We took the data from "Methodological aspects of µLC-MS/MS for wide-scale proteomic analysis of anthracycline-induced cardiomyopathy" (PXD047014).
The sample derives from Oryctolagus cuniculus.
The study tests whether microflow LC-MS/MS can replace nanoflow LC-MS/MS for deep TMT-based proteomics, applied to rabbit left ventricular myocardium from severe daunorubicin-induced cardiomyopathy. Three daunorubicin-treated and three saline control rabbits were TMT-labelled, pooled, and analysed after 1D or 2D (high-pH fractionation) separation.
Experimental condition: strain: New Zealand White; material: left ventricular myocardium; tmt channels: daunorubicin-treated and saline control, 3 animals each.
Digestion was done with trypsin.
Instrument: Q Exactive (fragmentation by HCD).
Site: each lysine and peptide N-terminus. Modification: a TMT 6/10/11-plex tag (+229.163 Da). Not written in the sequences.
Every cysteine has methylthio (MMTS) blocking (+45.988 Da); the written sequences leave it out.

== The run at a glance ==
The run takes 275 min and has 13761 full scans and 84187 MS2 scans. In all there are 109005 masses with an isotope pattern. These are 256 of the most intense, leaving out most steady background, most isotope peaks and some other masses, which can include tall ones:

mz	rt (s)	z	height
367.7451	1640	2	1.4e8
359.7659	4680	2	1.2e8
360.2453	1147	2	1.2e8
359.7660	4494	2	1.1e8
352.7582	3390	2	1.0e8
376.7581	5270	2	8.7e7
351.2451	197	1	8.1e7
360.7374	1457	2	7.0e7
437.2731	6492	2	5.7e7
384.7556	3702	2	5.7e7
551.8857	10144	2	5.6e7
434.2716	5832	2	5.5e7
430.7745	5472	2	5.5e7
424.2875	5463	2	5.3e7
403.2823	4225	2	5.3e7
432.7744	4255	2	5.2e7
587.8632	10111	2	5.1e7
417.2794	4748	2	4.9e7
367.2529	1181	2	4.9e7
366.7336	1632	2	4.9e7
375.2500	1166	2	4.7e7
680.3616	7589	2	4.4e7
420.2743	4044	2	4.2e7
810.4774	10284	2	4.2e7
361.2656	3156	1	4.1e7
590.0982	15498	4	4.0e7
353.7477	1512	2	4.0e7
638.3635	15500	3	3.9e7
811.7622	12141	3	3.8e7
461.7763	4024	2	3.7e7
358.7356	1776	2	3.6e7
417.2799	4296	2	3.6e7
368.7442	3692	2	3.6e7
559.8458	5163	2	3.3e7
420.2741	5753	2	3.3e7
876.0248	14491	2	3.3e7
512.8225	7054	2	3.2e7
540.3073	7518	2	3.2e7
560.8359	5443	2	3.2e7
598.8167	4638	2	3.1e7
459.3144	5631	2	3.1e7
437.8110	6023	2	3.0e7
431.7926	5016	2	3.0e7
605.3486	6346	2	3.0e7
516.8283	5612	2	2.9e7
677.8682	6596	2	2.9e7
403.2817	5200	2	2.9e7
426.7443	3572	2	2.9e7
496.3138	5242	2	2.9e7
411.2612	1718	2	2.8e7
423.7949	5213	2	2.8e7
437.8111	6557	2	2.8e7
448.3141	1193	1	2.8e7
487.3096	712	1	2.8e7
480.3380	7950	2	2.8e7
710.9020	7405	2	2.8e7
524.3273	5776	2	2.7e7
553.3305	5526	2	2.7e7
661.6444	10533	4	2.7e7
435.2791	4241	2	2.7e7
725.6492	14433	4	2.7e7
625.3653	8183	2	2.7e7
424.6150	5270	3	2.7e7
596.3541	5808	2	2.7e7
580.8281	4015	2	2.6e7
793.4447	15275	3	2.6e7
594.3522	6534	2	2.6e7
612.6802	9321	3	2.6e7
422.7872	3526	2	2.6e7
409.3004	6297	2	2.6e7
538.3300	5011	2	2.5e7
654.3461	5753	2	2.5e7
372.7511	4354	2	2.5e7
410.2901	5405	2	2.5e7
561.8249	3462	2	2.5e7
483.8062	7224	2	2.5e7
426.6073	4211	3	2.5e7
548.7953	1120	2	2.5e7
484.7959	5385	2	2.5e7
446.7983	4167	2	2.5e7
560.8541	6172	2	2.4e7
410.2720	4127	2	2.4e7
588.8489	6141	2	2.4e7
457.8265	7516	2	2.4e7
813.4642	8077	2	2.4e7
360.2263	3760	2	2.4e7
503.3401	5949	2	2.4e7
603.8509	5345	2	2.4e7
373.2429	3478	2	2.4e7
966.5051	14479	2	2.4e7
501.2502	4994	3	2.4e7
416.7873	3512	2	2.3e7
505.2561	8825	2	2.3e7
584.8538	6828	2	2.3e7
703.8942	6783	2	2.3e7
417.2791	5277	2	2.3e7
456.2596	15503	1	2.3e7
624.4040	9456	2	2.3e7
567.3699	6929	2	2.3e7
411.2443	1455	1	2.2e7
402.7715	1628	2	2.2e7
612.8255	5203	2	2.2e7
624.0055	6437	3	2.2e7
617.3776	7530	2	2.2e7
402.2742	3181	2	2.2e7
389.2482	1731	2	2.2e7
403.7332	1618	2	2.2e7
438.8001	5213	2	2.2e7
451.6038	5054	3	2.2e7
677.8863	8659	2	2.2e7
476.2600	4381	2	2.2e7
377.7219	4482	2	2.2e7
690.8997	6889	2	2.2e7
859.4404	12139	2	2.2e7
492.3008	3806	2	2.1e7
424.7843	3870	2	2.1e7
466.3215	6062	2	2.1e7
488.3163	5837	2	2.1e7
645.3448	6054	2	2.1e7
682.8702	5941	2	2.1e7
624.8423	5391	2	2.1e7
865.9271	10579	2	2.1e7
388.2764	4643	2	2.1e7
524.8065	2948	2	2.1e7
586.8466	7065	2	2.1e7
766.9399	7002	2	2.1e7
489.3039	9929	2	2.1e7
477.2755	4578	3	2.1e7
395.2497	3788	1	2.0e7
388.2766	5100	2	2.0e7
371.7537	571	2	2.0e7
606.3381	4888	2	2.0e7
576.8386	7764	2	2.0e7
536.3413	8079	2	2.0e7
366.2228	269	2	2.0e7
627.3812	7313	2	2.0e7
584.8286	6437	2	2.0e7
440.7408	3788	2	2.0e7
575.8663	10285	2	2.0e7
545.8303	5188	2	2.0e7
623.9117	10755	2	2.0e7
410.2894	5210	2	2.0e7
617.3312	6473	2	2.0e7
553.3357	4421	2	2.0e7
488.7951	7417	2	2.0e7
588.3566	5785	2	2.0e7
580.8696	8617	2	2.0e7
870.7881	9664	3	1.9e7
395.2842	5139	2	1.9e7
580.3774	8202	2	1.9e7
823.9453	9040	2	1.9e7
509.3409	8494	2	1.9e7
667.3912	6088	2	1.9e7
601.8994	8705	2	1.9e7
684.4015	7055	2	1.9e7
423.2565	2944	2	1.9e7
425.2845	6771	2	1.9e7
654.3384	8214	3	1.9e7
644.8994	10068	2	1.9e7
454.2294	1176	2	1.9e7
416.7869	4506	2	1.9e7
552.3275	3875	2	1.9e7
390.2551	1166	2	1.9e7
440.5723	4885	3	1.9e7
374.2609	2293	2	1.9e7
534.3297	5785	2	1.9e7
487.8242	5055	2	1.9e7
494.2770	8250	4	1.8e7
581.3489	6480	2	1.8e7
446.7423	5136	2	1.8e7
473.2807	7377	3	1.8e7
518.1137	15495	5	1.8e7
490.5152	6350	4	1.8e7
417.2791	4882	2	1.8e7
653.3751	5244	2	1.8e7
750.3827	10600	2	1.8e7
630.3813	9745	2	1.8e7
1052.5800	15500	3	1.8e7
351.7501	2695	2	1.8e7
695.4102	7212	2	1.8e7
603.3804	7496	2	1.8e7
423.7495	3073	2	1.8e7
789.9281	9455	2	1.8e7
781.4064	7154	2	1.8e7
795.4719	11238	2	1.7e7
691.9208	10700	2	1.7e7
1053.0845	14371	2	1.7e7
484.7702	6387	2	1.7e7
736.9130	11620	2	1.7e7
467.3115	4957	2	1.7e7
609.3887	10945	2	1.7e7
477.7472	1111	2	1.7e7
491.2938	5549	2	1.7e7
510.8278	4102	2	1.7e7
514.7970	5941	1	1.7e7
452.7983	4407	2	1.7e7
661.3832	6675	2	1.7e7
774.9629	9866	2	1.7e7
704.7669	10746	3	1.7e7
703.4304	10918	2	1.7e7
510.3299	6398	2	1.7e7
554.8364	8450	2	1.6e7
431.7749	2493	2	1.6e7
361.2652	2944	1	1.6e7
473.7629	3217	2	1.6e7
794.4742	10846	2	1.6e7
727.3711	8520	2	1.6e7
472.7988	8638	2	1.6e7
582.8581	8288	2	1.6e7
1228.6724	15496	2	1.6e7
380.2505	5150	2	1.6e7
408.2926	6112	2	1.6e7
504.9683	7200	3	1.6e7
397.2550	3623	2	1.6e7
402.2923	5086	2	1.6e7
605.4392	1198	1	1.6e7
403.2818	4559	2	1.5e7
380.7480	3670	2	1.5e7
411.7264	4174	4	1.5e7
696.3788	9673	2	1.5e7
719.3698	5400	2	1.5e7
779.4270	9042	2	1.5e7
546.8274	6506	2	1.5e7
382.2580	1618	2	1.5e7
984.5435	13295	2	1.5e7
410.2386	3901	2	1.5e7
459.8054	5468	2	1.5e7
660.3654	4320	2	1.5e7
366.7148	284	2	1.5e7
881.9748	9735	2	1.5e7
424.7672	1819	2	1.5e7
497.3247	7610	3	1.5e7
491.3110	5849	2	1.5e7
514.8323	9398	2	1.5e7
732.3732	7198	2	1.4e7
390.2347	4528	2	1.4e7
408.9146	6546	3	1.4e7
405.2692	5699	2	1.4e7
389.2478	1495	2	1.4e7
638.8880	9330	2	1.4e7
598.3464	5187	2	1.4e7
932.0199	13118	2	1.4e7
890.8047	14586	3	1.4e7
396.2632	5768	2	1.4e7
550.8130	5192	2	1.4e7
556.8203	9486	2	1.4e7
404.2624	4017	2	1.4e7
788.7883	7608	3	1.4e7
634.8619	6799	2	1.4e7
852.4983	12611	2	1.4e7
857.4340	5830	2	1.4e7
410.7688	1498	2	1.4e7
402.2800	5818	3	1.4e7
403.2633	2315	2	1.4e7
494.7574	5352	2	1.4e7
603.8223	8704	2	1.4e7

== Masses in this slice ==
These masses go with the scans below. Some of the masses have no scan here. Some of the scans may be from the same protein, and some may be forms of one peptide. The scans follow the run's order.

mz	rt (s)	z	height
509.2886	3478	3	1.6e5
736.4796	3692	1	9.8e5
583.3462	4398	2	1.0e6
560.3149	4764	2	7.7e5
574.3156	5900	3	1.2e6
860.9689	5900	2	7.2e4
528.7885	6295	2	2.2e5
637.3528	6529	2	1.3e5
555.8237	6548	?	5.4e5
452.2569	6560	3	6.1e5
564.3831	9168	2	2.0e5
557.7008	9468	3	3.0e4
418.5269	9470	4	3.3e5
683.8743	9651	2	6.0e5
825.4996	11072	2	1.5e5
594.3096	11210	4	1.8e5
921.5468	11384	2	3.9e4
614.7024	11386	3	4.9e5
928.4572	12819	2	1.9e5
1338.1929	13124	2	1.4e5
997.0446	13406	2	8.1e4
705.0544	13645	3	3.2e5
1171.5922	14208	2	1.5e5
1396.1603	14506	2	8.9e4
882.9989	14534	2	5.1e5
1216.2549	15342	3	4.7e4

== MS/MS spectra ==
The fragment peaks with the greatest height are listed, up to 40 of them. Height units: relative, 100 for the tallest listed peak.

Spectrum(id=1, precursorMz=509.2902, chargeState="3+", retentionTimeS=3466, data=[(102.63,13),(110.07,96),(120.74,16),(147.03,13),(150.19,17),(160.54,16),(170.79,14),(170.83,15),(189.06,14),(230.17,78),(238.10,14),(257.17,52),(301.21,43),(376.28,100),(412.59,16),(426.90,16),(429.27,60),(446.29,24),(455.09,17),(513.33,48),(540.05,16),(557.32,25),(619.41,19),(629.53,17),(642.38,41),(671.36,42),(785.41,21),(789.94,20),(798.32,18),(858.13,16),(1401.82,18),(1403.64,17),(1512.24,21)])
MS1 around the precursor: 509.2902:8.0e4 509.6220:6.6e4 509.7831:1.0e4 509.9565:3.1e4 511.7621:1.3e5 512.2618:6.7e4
Candidate: AQQNNVEHK
Certainty: near certain
Lower-ranked matches: none in contention
From: Small ribosomal subunit protein eS7 (RPS7, G1SVB0)
Annotation: {"Imm-H": 110.07, "tag ion": 230.17, "y2(2+)": 257.17, "b1": 301.21, "y1": 376.28, "b2": 429.27, "y2": 513.33, "b3": 557.32, "y3": 642.38, "b4": 671.36, "b5": 785.41}

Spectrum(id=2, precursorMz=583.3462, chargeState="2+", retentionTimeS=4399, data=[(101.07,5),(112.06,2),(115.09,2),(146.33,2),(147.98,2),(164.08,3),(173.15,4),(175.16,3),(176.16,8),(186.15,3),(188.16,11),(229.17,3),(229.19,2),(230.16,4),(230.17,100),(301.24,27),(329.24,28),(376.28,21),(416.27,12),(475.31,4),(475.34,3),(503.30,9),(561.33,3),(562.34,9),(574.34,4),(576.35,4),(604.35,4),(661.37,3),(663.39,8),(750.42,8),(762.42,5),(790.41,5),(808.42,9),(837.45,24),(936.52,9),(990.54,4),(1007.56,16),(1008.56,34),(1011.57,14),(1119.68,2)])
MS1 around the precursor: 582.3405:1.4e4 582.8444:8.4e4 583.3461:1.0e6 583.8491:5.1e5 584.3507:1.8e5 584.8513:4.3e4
Candidate: VSSTGEK
Certainty: near certain
Lower-ranked matches: none in contention
From: NADH dehydrogenase [ubiquinone] iron-sulfur protein 6, mitochondrial (LOC100345307, G1SM27)
Annotation: {"tag ion": 230.17, "a1": 301.24, "b1": 329.24, "y1": 376.28, "b2": 416.27, "a3": 475.31, "b3": 503.30, "y3": 562.34, "parent-18(2+)": 574.34, "a4": 576.35, "b4": 604.35, "b5": 661.37, "y4": 663.39, "y5": 750.42, "a6": 762.42, "b6": 790.41, "y6": 837.45}

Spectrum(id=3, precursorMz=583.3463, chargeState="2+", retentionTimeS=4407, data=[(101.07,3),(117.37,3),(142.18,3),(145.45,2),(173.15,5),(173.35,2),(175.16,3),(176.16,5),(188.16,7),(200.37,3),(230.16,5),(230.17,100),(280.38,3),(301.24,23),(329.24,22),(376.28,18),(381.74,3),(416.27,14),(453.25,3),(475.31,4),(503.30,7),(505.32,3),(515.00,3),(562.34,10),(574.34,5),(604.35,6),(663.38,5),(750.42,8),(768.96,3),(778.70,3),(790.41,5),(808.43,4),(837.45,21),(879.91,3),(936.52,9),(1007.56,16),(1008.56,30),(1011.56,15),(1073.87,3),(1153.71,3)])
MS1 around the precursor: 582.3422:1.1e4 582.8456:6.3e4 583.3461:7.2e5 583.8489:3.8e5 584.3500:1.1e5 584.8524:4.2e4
The same precursor as scan 2 and at about the same time. Recurring here: that scan's b3, b4, b6, y1, y3, y4, y5 and y6.
Candidate: VSSTGEK
Certainty: near certain
Lower-ranked matches: none in contention
From: NADH dehydrogenase [ubiquinone] iron-sulfur protein 6, mitochondrial (LOC100345307, G1SM27)
Annotation: {"tag ion": 230.17, "a1": 301.24, "b1": 329.24, "y1": 376.28, "b2": 416.27, "a3": 475.31, "b3": 503.30, "y2": 505.32, "y3": 562.34, "parent-18(2+)": 574.34, "b4": 604.35, "y4": 663.38, "y5": 750.42, "b6": 790.41, "y6": 837.45}

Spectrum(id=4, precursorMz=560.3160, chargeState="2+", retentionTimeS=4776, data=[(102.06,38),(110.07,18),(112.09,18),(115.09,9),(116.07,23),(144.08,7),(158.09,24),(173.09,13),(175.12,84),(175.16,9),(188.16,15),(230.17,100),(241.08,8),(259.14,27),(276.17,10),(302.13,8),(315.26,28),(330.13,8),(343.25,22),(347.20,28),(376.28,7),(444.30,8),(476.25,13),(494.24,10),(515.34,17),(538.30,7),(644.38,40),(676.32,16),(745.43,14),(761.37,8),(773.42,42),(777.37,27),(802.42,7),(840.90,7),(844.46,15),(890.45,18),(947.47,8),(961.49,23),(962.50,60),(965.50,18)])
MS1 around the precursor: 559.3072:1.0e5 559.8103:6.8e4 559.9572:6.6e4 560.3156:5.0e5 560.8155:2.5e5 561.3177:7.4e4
Candidate: ITAEEATR
Certainty: near certain
Lower-ranked matches: none in contention
From: ATP-dependent 6-phosphofructokinase, muscle type (PFKM, P00511)
Annotation: {"Imm-E": 102.06, "Imm-R-17": 112.09, "y1-17": 158.09, "TA internal": 173.09, "y1": 175.12, "tag ion": 230.17, "y2-17": 259.14, "y2": 276.17, "TAE internal": 302.13, "a1": 315.26, "AEE internal": 330.13, "b1": 343.25, "y3": 347.20, "b2": 444.30, "y4": 476.25, "b3": 515.34, "b4": 644.38, "y6": 676.32, "a5": 745.43, "b5": 773.42, "y7": 777.37, "b6": 844.46}

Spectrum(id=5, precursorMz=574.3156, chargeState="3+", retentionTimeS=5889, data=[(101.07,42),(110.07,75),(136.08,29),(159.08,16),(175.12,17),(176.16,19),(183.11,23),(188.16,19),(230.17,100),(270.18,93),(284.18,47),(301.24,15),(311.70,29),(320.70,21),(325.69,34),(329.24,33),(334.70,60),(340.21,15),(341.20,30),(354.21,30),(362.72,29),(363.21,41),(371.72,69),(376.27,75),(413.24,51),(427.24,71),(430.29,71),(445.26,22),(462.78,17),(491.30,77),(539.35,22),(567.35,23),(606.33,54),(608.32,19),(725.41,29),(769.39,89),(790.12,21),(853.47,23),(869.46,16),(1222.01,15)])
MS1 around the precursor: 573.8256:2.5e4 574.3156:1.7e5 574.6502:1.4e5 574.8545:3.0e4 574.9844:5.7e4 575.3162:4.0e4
Candidate: VTHTGQVYDDK
Certainty: near certain
Lower-ranked matches: none in contention
From: NADH dehydrogenase [ubiquinone] iron-sulfur protein 6, mitochondrial (LOC100345307, G1SM27)
Annotation: {"Imm-Q": 101.07, "Imm-H": 110.07, "Imm-Y": 136.08, "TG internal": 159.08, "tag ion": 230.17, "b3(2+)": 284.18, "a1": 301.24, "b4-18(2+)": 325.69, "b1": 329.24, "b4(2+)": 334.70, "b5-18(2+)": 354.21, "b5(2+)": 363.21, "y1": 376.27, "b6(2+)": 427.24, "b2": 430.29, "y2": 491.30, "a3": 539.35, "b3": 567.35, "y3": 606.33, "b5": 725.41, "y4": 769.39, "b6": 853.47}

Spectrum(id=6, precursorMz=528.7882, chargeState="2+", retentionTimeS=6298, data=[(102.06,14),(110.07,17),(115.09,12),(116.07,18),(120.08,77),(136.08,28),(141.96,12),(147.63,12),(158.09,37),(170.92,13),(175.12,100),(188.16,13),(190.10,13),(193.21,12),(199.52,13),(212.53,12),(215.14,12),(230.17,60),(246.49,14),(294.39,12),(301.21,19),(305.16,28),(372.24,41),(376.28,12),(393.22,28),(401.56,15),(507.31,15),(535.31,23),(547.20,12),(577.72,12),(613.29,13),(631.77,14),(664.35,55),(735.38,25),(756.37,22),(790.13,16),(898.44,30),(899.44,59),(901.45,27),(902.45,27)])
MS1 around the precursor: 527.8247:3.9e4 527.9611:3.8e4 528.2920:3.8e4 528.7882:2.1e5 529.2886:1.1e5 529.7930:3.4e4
Candidate: AAYEAFR
Certainty: very likely
Lower-ranked matches: none in contention
From: Succinate-semialdehyde dehydrogenase (ALDH5A1, G1SIY9)
Annotation: {"Imm-E": 102.06, "Imm-F": 120.08, "Imm-Y": 136.08, "y1-17": 158.09, "y1": 175.12, "tag ion": 230.17, "b1": 301.21, "y2-17": 305.16, "b2": 372.24, "y3": 393.22, "a3": 507.31, "b3": 535.31, "b4": 664.35, "b5": 735.38, "y6": 756.37}

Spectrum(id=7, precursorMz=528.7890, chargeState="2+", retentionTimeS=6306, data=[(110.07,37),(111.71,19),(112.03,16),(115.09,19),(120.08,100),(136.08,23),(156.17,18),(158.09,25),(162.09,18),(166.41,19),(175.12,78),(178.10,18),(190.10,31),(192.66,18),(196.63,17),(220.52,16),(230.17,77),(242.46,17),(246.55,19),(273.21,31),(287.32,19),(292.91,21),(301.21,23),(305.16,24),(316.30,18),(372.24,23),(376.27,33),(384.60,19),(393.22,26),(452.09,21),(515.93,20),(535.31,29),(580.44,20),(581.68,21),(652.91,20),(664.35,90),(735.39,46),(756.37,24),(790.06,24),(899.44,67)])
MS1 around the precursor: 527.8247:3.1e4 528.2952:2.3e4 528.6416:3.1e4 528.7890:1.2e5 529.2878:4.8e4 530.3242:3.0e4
The same precursor as scan 6 and at about the same time. The peaks in common include that scan's b1, b2, b3, b4, b5, y1, y3 and y6.
Candidate: AAYEAFR
Certainty: very likely
Lower-ranked matches: none in contention
From: Succinate-semialdehyde dehydrogenase (ALDH5A1, G1SIY9)
Annotation: {"Imm-F": 120.08, "Imm-Y": 136.08, "y1-17": 158.09, "y1": 175.12, "tag ion": 230.17, "a1": 273.21, "b1": 301.21, "y2-17": 305.16, "b2": 372.24, "y3": 393.22, "b3": 535.31, "b4": 664.35, "b5": 735.39, "y6": 756.37}

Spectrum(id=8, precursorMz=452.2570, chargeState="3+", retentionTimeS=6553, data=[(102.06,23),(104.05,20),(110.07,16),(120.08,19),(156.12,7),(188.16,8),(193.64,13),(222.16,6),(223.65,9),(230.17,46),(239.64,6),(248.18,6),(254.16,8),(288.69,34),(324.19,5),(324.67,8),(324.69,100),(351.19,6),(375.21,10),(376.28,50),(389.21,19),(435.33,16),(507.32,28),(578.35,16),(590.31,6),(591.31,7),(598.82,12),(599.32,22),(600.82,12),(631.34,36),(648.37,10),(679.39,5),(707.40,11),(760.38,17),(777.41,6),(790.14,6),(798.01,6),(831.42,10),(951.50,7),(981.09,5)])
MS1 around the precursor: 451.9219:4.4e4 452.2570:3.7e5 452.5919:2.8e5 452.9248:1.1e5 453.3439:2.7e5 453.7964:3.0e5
Candidate: RFDEAMK
Certainty: near certain
Lower-ranked matches: none in contention
From: ATP-dependent 6-phosphofructokinase, muscle type (PFKM, P00511)
Annotation: {"Imm-E": 102.06, "Imm-M": 104.05, "Imm-F": 120.08, "b1(2+)": 193.64, "tag ion": 230.17, "y2(2+)": 254.16, "b3(2+)": 324.69, "y1": 376.28, "b4(2+)": 389.21, "y2": 507.32, "y3": 578.35, "b3-17": 631.34, "b3": 648.37, "y4": 707.40, "b4-17": 760.38, "b4": 777.41, "b5-17": 831.42}

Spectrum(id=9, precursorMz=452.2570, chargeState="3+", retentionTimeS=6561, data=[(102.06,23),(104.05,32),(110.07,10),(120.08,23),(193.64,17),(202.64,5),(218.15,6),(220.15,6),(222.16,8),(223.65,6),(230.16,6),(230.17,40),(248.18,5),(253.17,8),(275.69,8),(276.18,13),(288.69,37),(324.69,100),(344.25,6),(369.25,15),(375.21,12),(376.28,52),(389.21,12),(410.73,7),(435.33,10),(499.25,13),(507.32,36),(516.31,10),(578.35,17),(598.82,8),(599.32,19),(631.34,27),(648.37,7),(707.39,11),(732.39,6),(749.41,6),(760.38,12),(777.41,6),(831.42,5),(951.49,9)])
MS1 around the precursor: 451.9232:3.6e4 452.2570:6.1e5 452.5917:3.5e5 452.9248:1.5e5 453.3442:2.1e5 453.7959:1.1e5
Same precursor as scan 8 and at about the same time. The peaks in common include scan 8's b3, b3(2+), b4, b4(2+), y1, y2, y3 and y4.
Candidate: RFDEAMK
Certainty: near certain
Lower-ranked matches: none in contention
From: ATP-dependent 6-phosphofructokinase, muscle type (PFKM, P00511)
Annotation: {"Imm-E": 102.06, "Imm-M": 104.05, "Imm-F": 120.08, "b1(2+)": 193.64, "tag ion": 230.17, "b3(2+)": 324.69, "y1": 376.28, "b4(2+)": 389.21, "y2": 507.32, "b2-17": 516.31, "y3": 578.35, "b3-17": 631.34, "b3": 648.37, "y4": 707.39, "a4": 749.41, "b4-17": 760.38, "b4": 777.41, "b5-17": 831.42, "y6-18": 951.49}

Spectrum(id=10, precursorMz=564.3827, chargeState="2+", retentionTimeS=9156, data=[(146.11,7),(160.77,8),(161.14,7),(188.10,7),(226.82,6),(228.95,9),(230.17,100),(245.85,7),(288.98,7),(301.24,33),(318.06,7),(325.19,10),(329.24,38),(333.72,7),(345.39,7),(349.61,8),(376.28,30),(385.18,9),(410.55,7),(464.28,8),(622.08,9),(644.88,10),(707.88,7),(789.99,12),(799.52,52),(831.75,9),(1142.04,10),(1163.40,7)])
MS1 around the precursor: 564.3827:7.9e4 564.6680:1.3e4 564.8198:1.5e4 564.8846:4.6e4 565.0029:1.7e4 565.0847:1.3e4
Candidate: no peptide assigned

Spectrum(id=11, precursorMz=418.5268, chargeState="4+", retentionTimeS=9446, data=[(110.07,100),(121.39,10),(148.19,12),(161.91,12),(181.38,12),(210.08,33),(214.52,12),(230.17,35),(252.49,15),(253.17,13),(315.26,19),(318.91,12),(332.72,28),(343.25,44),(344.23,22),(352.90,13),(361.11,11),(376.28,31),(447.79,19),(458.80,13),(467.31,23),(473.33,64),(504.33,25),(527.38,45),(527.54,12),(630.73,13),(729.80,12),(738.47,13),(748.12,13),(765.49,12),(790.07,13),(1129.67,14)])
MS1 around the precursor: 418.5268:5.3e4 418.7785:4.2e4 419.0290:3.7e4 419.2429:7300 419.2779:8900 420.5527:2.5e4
Candidate: LLAHIRPPAPK
Certainty: near certain
Lower-ranked matches: none in contention
From: ATP-dependent 6-phosphofructokinase, muscle type (PFKM, P00511)
Annotation: {"Imm-H": 110.07, "tag ion": 230.17, "a1": 315.26, "b4(2+)": 332.72, "b1": 343.25, "b7(3+)": 344.23, "y1": 376.28, "y6(2+)": 447.79, "b6-17(2+)": 458.80, "b6(2+)": 467.31, "y2": 473.33, "y7(2+)": 504.33, "b3": 527.38, "y5": 738.47}

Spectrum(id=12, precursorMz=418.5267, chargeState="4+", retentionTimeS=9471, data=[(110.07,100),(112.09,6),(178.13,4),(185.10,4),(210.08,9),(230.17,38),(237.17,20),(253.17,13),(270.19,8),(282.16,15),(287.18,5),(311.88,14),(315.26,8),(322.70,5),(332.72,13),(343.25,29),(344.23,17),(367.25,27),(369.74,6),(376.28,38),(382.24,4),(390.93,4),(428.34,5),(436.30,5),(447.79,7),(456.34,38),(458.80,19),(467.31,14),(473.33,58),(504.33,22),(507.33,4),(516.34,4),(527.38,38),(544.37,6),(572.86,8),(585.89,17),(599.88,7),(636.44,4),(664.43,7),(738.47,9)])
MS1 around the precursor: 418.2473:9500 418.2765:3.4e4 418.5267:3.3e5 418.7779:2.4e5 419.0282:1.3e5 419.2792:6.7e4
The same precursor as scan 11 and at about the same time. The peaks in common include that scan's b4(2+), b6(2+), b7(3+), y1, y2, y5, y6(2+) and y7(2+).
Candidate: LLAHIRPPAPK
Certainty: near certain
Lower-ranked matches: none in contention
From: ATP-dependent 6-phosphofructokinase, muscle type (PFKM, P00511)
Annotation: {"Imm-H": 110.07, "Imm-R-17": 112.09, "tag ion": 230.17, "y2(2+)": 237.17, "IR internal": 270.19, "b6(3+)": 311.88, "a1": 315.26, "b4(2+)": 332.72, "b1": 343.25, "b7(3+)": 344.23, "y5(2+)": 369.74, "y1": 376.28, "y8(3+)": 382.24, "a2": 428.34, "y6(2+)": 447.79, "b2": 456.34, "b6-17(2+)": 458.80, "b6(2+)": 467.31, "y2": 473.33, "y7(2+)": 504.33, "b7-17(2+)": 507.33, "b3": 527.38, "y3": 544.37, "y8(2+)": 572.86, "b9(2+)": 599.88, "a4": 636.44, "b4": 664.43, "y5": 738.47}

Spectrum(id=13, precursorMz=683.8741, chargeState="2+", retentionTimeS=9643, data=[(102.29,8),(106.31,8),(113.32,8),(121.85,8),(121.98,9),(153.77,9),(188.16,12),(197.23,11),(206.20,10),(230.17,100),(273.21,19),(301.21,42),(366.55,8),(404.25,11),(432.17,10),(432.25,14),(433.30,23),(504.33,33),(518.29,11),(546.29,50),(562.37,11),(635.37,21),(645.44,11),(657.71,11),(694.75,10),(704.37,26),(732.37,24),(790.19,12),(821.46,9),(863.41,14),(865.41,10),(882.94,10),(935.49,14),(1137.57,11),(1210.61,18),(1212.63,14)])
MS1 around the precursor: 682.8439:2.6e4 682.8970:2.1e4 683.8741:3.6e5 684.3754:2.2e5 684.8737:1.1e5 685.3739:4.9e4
Candidate: AMNWMAGK
Certainty: near certain
Lower-ranked matches: none in contention
From: ATP-dependent 6-phosphofructokinase, muscle type (PFKM, P00511)
Annotation: {"tag ion": 230.17, "a1": 273.21, "b1": 301.21, "a2": 404.25, "MNW internal": 432.17, "b2": 432.25, "y2": 433.30, "y3": 504.33, "a3": 518.29, "b3": 546.29, "y4": 635.37, "a4": 704.37, "b4": 732.37, "y5": 821.46, "b5": 863.41, "y6": 935.49}

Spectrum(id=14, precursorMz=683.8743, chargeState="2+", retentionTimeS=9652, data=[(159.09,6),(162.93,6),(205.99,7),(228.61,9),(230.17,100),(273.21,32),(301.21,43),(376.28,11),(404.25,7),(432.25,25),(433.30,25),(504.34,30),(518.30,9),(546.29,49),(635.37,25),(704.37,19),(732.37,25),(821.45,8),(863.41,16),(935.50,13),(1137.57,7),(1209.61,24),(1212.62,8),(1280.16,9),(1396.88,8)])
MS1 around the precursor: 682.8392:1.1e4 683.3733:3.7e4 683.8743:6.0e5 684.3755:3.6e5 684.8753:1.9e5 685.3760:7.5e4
Same precursor as scan 13 and at about the same time. The peaks in common include that scan's b3, b4, b5, y2, y3, y4, y5 and y6.
Candidate: AMNWMAGK
Certainty: near certain
Lower-ranked matches: none in contention
From: ATP-dependent 6-phosphofructokinase, muscle type (PFKM, P00511)
Annotation: {"Imm-W": 159.09, "tag ion": 230.17, "a1": 273.21, "b1": 301.21, "y1": 376.28, "a2": 404.25, "b2": 432.25, "y2": 433.30, "y3": 504.34, "a3": 518.30, "b3": 546.29, "y4": 635.37, "a4": 704.37, "b4": 732.37, "y5": 821.45, "b5": 863.41, "y6": 935.50}

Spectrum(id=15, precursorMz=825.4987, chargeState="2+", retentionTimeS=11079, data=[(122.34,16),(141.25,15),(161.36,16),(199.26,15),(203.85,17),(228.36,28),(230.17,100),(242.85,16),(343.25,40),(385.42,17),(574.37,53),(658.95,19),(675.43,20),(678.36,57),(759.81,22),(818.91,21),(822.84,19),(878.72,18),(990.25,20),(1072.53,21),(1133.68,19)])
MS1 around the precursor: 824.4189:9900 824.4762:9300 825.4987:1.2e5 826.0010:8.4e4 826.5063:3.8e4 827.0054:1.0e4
Candidate: IYGDIIATPTK
Certainty: very likely
Lower-ranked matches: none in contention
From: Succinate-semialdehyde dehydrogenase (ALDH5A1, G1SIY9)
Annotation: {"tag ion": 230.17, "b1": 343.25, "y3": 574.37, "y4": 675.43, "b4": 678.36}

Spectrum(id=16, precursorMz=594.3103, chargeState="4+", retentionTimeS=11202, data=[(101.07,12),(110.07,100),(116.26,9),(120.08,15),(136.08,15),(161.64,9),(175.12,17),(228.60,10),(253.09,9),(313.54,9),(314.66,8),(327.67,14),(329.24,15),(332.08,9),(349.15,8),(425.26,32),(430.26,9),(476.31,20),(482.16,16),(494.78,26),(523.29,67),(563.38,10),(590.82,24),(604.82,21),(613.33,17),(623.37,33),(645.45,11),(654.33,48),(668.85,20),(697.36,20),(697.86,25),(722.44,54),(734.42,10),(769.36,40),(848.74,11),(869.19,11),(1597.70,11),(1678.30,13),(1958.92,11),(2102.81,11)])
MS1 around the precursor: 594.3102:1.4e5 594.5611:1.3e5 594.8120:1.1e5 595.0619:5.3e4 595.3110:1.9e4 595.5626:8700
Candidate: VFFVHEGYQGLVDGGDHIR
Certainty: near certain
Lower-ranked matches: none in contention
From: ATP-dependent 6-phosphofructokinase, muscle type (PFKM, P00511)
Annotation: {"Imm-Q": 101.07, "Imm-H": 110.07, "Imm-F": 120.08, "Imm-Y": 136.08, "y1": 175.12, "DH internal": 253.09, "y6(2+)": 327.67, "b1": 329.24, "GYQ internal": 349.15, "y3": 425.26, "b5(2+)": 430.26, "b2": 476.31, "b6(2+)": 494.78, "b7(2+)": 523.29, "b8(2+)": 604.82, "b3": 623.37, "y6": 654.33, "b9(2+)": 668.85, "b10(2+)": 697.36, "b10(2+) iso1": 697.86, "b4": 722.44, "y7": 769.36}

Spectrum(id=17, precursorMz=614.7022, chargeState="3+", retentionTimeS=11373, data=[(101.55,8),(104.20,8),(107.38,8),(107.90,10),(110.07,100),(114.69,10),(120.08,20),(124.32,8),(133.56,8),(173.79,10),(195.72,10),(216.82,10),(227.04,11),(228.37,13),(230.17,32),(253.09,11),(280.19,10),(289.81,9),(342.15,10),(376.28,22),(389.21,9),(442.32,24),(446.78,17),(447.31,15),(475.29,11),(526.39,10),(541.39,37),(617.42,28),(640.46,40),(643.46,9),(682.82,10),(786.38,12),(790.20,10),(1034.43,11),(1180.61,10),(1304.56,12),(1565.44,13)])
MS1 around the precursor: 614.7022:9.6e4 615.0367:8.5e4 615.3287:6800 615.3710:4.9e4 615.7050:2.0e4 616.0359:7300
Candidate: VLVVHDGFEGLAK
Certainty: near certain
Lower-ranked matches: none in contention
From: a variant or close relative of ATP-dependent 6-phosphofructokinase, muscle type (PFKM, P00511)
Annotation: {"Imm-H": 110.07, "Imm-F": 120.08, "tag ion": 230.17, "HD internal": 253.09, "y1": 376.28, "b2": 442.32, "b6(2+)": 446.78, "y2": 447.31, "b7(2+)": 475.29, "b3": 541.39, "y4": 617.42, "b4": 640.46}

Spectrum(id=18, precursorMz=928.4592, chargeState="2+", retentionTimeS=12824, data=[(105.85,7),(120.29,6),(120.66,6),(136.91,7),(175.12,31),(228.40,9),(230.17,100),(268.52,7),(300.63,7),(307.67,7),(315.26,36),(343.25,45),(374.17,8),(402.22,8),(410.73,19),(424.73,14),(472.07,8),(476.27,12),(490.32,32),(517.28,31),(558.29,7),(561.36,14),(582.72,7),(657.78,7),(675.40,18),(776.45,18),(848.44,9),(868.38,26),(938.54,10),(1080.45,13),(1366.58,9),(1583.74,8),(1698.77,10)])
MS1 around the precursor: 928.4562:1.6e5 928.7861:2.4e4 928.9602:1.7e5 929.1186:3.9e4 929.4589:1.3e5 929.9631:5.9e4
Candidate: IFANTPDSGCVLGMR
Certainty: near certain
Lower-ranked matches: none in contention
From: ATP-dependent 6-phosphofructokinase, muscle type (PFKM, P00511)
Annotation: {"y1": 175.12, "tag ion": 230.17, "a1": 315.26, "b1": 343.25, "y4": 476.27, "b2": 490.32, "b3": 561.36, "b4": 675.40, "b5": 776.45, "y8": 868.38, "y10": 1080.45, "y13": 1366.58}

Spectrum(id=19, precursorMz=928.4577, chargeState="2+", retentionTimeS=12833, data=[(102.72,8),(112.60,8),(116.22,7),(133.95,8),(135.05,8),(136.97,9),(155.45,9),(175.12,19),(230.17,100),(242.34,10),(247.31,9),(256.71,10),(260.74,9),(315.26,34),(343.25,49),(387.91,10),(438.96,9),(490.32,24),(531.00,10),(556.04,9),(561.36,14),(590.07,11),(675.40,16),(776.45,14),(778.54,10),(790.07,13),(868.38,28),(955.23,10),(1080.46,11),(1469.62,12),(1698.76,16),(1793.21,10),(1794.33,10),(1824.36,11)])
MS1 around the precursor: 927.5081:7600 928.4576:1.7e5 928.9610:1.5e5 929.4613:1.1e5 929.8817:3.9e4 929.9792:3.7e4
The same precursor as scan 18 and at about the same time. The peaks in common include that scan's b1, b2, b3, b4, b5, y1, y8 and y10.
Candidate: IFANTPDSGCVLGMR
Certainty: near certain
Lower-ranked matches: none in contention
From: ATP-dependent 6-phosphofructokinase, muscle type (PFKM, P00511)
Annotation: {"y1": 175.12, "tag ion": 230.17, "a1": 315.26, "b1": 343.25, "b2": 490.32, "b3": 561.36, "b4": 675.40, "b5": 776.45, "y8": 868.38, "y10": 1080.46}

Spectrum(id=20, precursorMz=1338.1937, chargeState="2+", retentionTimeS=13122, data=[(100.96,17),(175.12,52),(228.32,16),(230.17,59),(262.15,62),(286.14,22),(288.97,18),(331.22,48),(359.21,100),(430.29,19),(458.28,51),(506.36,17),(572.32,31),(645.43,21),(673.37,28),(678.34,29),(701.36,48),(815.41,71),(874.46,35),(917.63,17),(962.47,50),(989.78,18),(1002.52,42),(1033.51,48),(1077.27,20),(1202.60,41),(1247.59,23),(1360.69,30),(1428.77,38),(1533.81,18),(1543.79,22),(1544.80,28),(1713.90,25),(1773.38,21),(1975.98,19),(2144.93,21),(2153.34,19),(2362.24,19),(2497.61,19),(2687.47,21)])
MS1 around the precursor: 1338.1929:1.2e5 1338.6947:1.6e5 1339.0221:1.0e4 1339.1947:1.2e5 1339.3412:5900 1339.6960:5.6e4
Candidate: EVNENFAVDLIAEQPVSTVESR
Certainty: near certain
Lower-ranked matches: none in contention
From: NADH dehydrogenase [ubiquinone] iron-sulfur protein 6, mitochondrial (LOC100345307, G1SM27)
Annotation: {"y1": 175.12, "tag ion": 230.17, "y2": 262.15, "AVD internal": 286.14, "a1": 331.22, "b1": 359.21, "a2": 430.29, "b2": 458.28, "b3": 572.32, "a4": 673.37, "y6": 678.34, "b4": 701.36, "b5": 815.41, "y8": 874.46, "b6": 962.47, "y9": 1002.52, "b7": 1033.51, "y11": 1202.60, "b10": 1360.69, "y13": 1428.77, "y14": 1543.79, "b12": 1544.80, "y16": 1713.90}

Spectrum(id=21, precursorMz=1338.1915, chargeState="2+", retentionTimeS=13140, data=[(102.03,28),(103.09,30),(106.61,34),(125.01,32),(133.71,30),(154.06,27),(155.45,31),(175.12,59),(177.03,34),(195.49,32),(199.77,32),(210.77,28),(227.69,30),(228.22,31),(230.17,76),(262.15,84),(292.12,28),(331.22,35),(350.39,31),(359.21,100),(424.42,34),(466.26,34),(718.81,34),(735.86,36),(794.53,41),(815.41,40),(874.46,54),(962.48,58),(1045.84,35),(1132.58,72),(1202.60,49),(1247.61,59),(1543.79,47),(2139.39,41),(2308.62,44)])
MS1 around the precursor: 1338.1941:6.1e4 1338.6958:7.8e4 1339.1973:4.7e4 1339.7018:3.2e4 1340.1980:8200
The same precursor as scan 20 and at about the same time. The peaks in common include scan 20's b1, b5, b6, y1, y2, y8, y11 and y14.
Candidate: EVNENFAVDLIAEQPVSTVESR
Certainty: very likely
Lower-ranked matches: none in contention
From: NADH dehydrogenase [ubiquinone] iron-sulfur protein 6, mitochondrial (LOC100345307, G1SM27)
Annotation: {"y1": 175.12, "tag ion": 230.17, "y2": 262.15, "a1": 331.22, "b1": 359.21, "b5": 815.41, "y8": 874.46, "b6": 962.48, "b8": 1132.58, "y11": 1202.60, "b9": 1247.61, "y14": 1543.79}

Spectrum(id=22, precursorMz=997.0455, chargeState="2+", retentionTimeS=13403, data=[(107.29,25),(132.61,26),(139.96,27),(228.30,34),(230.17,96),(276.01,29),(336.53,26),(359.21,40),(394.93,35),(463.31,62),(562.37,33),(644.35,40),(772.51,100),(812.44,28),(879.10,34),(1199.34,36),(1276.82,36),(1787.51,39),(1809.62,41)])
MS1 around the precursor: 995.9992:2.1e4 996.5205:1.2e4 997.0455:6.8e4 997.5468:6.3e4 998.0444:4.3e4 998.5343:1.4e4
Candidate: EVGEVLCTDPLVSK
Certainty: very likely
Lower-ranked matches: none in contention
From: Succinate-semialdehyde dehydrogenase (ALDH5A1, G1SIY9)
Annotation: {"tag ion": 230.17, "b1": 359.21, "y2": 463.31, "y3": 562.37, "b4": 644.35, "y5": 772.51}

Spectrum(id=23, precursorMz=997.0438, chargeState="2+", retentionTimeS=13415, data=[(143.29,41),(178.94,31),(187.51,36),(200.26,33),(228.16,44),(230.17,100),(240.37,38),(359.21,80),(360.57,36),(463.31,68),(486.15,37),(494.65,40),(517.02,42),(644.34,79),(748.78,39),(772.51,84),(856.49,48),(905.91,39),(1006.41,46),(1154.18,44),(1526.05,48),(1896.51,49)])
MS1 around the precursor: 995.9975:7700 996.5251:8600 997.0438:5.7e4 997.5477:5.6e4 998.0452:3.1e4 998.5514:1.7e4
The same precursor as scan 22 and at about the same time. Recurring here: scan 22's b1, b4, y2 and y5.
Candidate: EVGEVLCTDPLVSK
Certainty: very likely
Lower-ranked matches: none in contention
From: Succinate-semialdehyde dehydrogenase (ALDH5A1, G1SIY9)
Annotation: {"tag ion": 230.17, "b1": 359.21, "y2": 463.31, "b4": 644.34, "y5": 772.51, "b6": 856.49}

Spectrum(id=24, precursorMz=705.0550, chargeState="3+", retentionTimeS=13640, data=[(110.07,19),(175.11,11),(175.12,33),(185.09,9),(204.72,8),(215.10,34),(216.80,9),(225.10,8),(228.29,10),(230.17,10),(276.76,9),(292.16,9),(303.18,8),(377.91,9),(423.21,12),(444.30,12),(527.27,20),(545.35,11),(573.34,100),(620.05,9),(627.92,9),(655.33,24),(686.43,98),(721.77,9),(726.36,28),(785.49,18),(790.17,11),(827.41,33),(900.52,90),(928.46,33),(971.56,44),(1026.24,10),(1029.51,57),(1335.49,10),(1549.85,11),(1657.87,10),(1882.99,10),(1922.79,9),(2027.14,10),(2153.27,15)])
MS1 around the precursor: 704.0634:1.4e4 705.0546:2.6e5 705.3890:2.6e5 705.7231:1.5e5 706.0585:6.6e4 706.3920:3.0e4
Candidate: ITEIVDAITTTAQSHQR
Certainty: near certain
Lower-ranked matches: none in contention
From: ATP-dependent 6-phosphofructokinase, muscle type (PFKM, P00511)
Annotation: {"Imm-H": 110.07, "y1": 175.12, "VD internal": 215.10, "SH internal": 225.10, "tag ion": 230.17, "y2": 303.18, "y3-17": 423.21, "b2": 444.30, "y4": 527.27, "a3": 545.35, "b3": 573.34, "y5": 655.33, "b4": 686.43, "y6": 726.36, "b5": 785.49, "y7": 827.41, "b6": 900.52, "y8": 928.46, "b7": 971.56, "y9": 1029.51}

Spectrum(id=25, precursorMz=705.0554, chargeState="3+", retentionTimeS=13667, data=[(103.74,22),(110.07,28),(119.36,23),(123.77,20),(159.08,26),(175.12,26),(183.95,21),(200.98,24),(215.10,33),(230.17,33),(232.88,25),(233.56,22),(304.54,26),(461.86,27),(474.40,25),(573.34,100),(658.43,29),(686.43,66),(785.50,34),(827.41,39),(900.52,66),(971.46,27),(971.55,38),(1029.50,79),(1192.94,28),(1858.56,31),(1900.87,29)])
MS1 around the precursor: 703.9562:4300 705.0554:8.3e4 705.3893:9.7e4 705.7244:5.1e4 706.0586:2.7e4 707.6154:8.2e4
Same precursor as scan 24 and at about the same time. The peaks in common include scan 24's b3, b4, b5, b6, b7, y1, y7 and y9.
Candidate: ITEIVDAITTTAQSHQR
Certainty: near certain
Lower-ranked matches: none in contention
From: ATP-dependent 6-phosphofructokinase, muscle type (PFKM, P00511)
Annotation: {"Imm-H": 110.07, "y1": 175.12, "VD internal": 215.10, "tag ion": 230.17, "b3": 573.34, "a4": 658.43, "b4": 686.43, "b5": 785.50, "y7": 827.41, "b6": 900.52, "b7": 971.55, "y9": 1029.50}

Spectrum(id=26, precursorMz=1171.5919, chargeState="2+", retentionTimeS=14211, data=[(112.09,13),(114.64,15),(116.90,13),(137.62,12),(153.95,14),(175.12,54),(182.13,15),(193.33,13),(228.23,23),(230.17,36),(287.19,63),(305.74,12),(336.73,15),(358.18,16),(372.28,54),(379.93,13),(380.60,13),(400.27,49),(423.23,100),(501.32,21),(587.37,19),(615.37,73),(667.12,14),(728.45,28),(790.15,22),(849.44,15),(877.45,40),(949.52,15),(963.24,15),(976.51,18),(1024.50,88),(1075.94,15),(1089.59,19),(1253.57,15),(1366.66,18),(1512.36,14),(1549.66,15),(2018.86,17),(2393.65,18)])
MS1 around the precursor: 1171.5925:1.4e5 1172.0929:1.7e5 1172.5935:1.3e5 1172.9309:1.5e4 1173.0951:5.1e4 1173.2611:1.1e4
Candidate: GITNLCVIGGDGSLTGADTFR
Certainty: near certain
Lower-ranked matches: none in contention
From: ATP-dependent 6-phosphofructokinase, muscle type (PFKM, P00511)
Annotation: {"Imm-R-17": 112.09, "y1": 175.12, "tag ion": 230.17, "b1": 287.19, "a2": 372.28, "b2": 400.27, "y3": 423.23, "b3": 501.32, "a4": 587.37, "b4": 615.37, "b5": 728.45, "b6": 877.45, "b7": 976.51, "y10": 1024.50, "b8": 1089.59, "y13": 1253.57, "y14": 1366.66}

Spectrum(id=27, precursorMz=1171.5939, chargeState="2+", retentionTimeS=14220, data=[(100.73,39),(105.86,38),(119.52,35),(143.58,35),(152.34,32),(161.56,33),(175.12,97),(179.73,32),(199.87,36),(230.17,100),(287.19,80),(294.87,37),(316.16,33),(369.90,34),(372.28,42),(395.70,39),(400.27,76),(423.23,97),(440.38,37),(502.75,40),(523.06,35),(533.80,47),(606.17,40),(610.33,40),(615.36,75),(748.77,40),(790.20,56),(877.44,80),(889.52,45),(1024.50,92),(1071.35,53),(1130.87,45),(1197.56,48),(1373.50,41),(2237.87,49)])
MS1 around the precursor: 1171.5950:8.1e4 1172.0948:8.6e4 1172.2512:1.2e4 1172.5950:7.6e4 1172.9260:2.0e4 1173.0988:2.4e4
The same precursor as scan 26 and at about the same time. Recurring here: that scan's b1, b2, b4, b6, y1, y3 and y10.
Candidate: GITNLCVIGGDGSLTGADTFR
Certainty: very likely
Lower-ranked matches: none in contention
From: ATP-dependent 6-phosphofructokinase, muscle type (PFKM, P00511)
Annotation: {"y1": 175.12, "tag ion": 230.17, "b1": 287.19, "a2": 372.28, "b2": 400.27, "y3": 423.23, "b4": 615.36, "b6": 877.44, "y10": 1024.50}

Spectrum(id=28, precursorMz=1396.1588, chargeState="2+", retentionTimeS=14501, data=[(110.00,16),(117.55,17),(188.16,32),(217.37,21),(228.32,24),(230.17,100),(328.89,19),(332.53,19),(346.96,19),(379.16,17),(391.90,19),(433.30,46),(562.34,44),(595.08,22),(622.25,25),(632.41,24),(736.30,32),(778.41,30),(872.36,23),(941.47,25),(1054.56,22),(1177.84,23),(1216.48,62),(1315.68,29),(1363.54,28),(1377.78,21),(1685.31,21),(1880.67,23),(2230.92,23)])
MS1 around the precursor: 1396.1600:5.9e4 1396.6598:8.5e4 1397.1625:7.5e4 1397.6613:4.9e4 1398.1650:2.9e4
Candidate: CNENYTTDFIFNLYSEEGK
Certainty: near certain
Lower-ranked matches: none in contention
From: ATP-dependent 6-phosphofructokinase, muscle type (PFKM, P00511)
Annotation: {"tag ion": 230.17, "b1": 379.16, "y2": 433.30, "y3": 562.34, "b3": 622.25, "b4": 736.30, "y5": 778.41, "y6": 941.47, "y7": 1054.56, "b8": 1216.48, "y9": 1315.68, "b9": 1363.54}

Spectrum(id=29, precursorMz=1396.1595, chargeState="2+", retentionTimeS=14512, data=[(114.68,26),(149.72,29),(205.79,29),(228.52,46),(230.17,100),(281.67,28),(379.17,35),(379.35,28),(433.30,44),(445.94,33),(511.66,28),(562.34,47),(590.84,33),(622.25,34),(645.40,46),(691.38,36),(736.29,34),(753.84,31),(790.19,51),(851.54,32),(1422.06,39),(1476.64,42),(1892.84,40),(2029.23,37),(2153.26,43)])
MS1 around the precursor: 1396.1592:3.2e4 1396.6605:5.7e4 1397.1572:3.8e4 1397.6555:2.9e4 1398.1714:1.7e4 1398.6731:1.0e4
Same precursor as scan 28 and at about the same time. Recurring here: that scan's b1, b3, b4, y2 and y3.
Candidate: CNENYTTDFIFNLYSEEGK
Certainty: very likely
Lower-ranked matches: none in contention
From: ATP-dependent 6-phosphofructokinase, muscle type (PFKM, P00511)
Annotation: {"tag ion": 230.17, "b1": 379.17, "y2": 433.30, "y3": 562.34, "b3": 622.25, "y4": 691.38, "b4": 736.29, "b10": 1476.64}

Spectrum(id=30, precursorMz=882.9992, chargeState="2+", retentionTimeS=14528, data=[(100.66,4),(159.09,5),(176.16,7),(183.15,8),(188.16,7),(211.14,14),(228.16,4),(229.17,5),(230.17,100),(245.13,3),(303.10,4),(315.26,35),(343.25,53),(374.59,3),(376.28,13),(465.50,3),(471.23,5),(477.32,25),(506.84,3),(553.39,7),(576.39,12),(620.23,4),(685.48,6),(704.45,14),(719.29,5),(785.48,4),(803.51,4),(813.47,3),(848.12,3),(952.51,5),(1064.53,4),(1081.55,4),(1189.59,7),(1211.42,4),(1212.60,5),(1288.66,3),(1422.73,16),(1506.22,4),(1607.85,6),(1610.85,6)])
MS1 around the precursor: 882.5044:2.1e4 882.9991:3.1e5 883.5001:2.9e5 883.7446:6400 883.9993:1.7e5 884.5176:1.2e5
Candidate: LPLMECVQVTK
Certainty: near certain
Lower-ranked matches: none in contention
From: ATP-dependent 6-phosphofructokinase, muscle type (PFKM, P00511)
Annotation: {"PL-28 internal": 183.15, "PL internal": 211.14, "tag ion": 230.17, "LM internal": 245.13, "a1": 315.26, "b1": 343.25, "y1": 376.28, "PLME internal": 471.23, "y2": 477.32, "b3": 553.39, "y3": 576.39, "y4": 704.45, "PLMECV internal": 719.29, "a5": 785.48, "y5": 803.51, "b5": 813.47, "y6": 952.51, "y7-17": 1064.53, "y7": 1081.55, "b8": 1189.59, "y8": 1212.60, "b9": 1288.66, "y10": 1422.73}

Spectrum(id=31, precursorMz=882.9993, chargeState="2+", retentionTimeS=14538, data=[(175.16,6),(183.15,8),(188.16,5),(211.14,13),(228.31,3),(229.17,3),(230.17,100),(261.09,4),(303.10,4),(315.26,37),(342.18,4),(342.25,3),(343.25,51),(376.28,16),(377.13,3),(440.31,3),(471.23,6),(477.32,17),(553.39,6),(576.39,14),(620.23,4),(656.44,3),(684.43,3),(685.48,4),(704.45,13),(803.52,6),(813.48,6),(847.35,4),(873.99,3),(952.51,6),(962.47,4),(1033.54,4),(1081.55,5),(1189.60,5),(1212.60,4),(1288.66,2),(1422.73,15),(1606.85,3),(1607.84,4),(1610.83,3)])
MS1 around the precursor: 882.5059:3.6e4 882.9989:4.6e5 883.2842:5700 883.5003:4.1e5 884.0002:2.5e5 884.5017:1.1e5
Same precursor as scan 30 and at about the same time. Shared peaks include scan 30's y2, y3, y4, y5, y6, y7, y8 and y10.
Candidate: LPLMECVQVTK
Certainty: near certain
Lower-ranked matches: none in contention
From: ATP-dependent 6-phosphofructokinase, muscle type (PFKM, P00511)
Annotation: {"PL-28 internal": 183.15, "PL internal": 211.14, "tag ion": 230.17, "ME internal": 261.09, "a1": 315.26, "PLM internal": 342.18, "b1": 343.25, "y1": 376.28, "CVQ internal": 377.13, "b2": 440.31, "PLME internal": 471.23, "y2": 477.32, "b3": 553.39, "y3": 576.39, "PLMEC internal": 620.23, "a4": 656.44, "b4": 684.43, "y4": 704.45, "y5": 803.52, "b5": 813.48, "parent-18(2+)": 873.99, "y6": 952.51, "b6": 962.47, "y7": 1081.55, "b8": 1189.60, "y8": 1212.60, "b9": 1288.66, "y10": 1422.73}

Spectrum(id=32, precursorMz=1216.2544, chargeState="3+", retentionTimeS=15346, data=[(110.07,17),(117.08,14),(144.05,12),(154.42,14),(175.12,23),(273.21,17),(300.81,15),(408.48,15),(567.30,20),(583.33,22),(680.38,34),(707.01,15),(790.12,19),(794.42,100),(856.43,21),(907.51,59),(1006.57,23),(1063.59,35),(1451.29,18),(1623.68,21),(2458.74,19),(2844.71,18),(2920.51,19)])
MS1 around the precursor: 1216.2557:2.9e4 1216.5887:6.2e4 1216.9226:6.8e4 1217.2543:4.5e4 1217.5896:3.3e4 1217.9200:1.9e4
Candidate: SSYLNIVGLVGSIDNDFCGTDMTIGTDSALHR
Certainty: very likely
Lower-ranked matches: none in contention
From: ATP-dependent 6-phosphofructokinase, muscle type (PFKM, P00511)
Annotation: {"Imm-H": 110.07, "y1": 175.12, "b3": 567.30, "y5": 583.33, "b4": 680.38, "b5": 794.42, "y8": 856.43, "b6": 907.51, "b7": 1006.57, "b8": 1063.59, "y15": 1623.68}

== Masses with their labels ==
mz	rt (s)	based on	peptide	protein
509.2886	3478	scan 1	AQQNNVEHK	RPS7
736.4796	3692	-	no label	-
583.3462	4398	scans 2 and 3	VSSTGEK	NADH dehydrogenase [ubiquinone] iron-sulfur protein 6, mitochondrial (G1SM27)
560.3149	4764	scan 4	ITAEEATR	PFKM
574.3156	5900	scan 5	VTHTGQVYDDK	NADH dehydrogenase [ubiquinone] iron-sulfur protein 6, mitochondrial (G1SM27)
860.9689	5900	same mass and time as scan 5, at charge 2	VTHTGQVYDDK	NADH dehydrogenase [ubiquinone] iron-sulfur protein 6, mitochondrial (G1SM27)
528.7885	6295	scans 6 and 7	AAYEAFR	ALDH5A1
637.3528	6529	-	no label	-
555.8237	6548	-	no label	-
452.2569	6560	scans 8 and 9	RFDEAMK	PFKM
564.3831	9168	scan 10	no label	-
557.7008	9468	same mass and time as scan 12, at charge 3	LLAHIRPPAPK	PFKM
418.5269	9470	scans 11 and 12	LLAHIRPPAPK	PFKM
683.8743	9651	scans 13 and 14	AMNWMAGK	PFKM
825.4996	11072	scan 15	IYGDIIATPTK	ALDH5A1
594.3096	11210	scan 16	VFFVHEGYQGLVDGGDHIR	PFKM
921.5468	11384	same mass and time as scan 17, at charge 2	VLVVHDGFEGLAK	a variant or close relative of PFKM
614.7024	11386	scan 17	VLVVHDGFEGLAK	a variant or close relative of PFKM
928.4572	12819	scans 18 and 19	IFANTPDSGCVLGMR	PFKM
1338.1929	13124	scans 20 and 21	EVNENFAVDLIAEQPVSTVESR	NADH dehydrogenase [ubiquinone] iron-sulfur protein 6, mitochondrial (G1SM27)
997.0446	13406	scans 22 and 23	EVGEVLCTDPLVSK	ALDH5A1
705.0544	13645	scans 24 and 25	ITEIVDAITTTAQSHQR	PFKM
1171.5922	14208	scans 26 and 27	GITNLCVIGGDGSLTGADTFR	PFKM
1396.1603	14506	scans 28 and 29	CNENYTTDFIFNLYSEEGK	PFKM
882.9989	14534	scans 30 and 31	LPLMECVQVTK	PFKM
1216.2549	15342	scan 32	SSYLNIVGLVGSIDNDFCGTDMTIGTDSALHR	PFKM

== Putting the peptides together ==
- Scans 2, 3, 5, 20 and 21: 3 peptides of NADH dehydrogenase [ubiquinone] iron-sulfur protein 6, mitochondrial (LOC100345307, G1SM27). These scans cover residues 24-41 and 54-75 of its 116 residues.
- Scans 4, 8, 9, 11, 12, 13, 14, 16, 17, 18, 19, 24, 25, 26, 27, 28, 29, 30, 31 and 32: 12 peptides of ATP-dependent 6-phosphofructokinase, muscle type (PFKM, P00511) or of its close relatives.
- Scans 6, 7, 15, 22 and 23: 3 peptides of Succinate-semialdehyde dehydrogenase (ALDH5A1, G1SIY9). These scans cover residues 91-97, 161-171 and 253-266 of its 522 residues.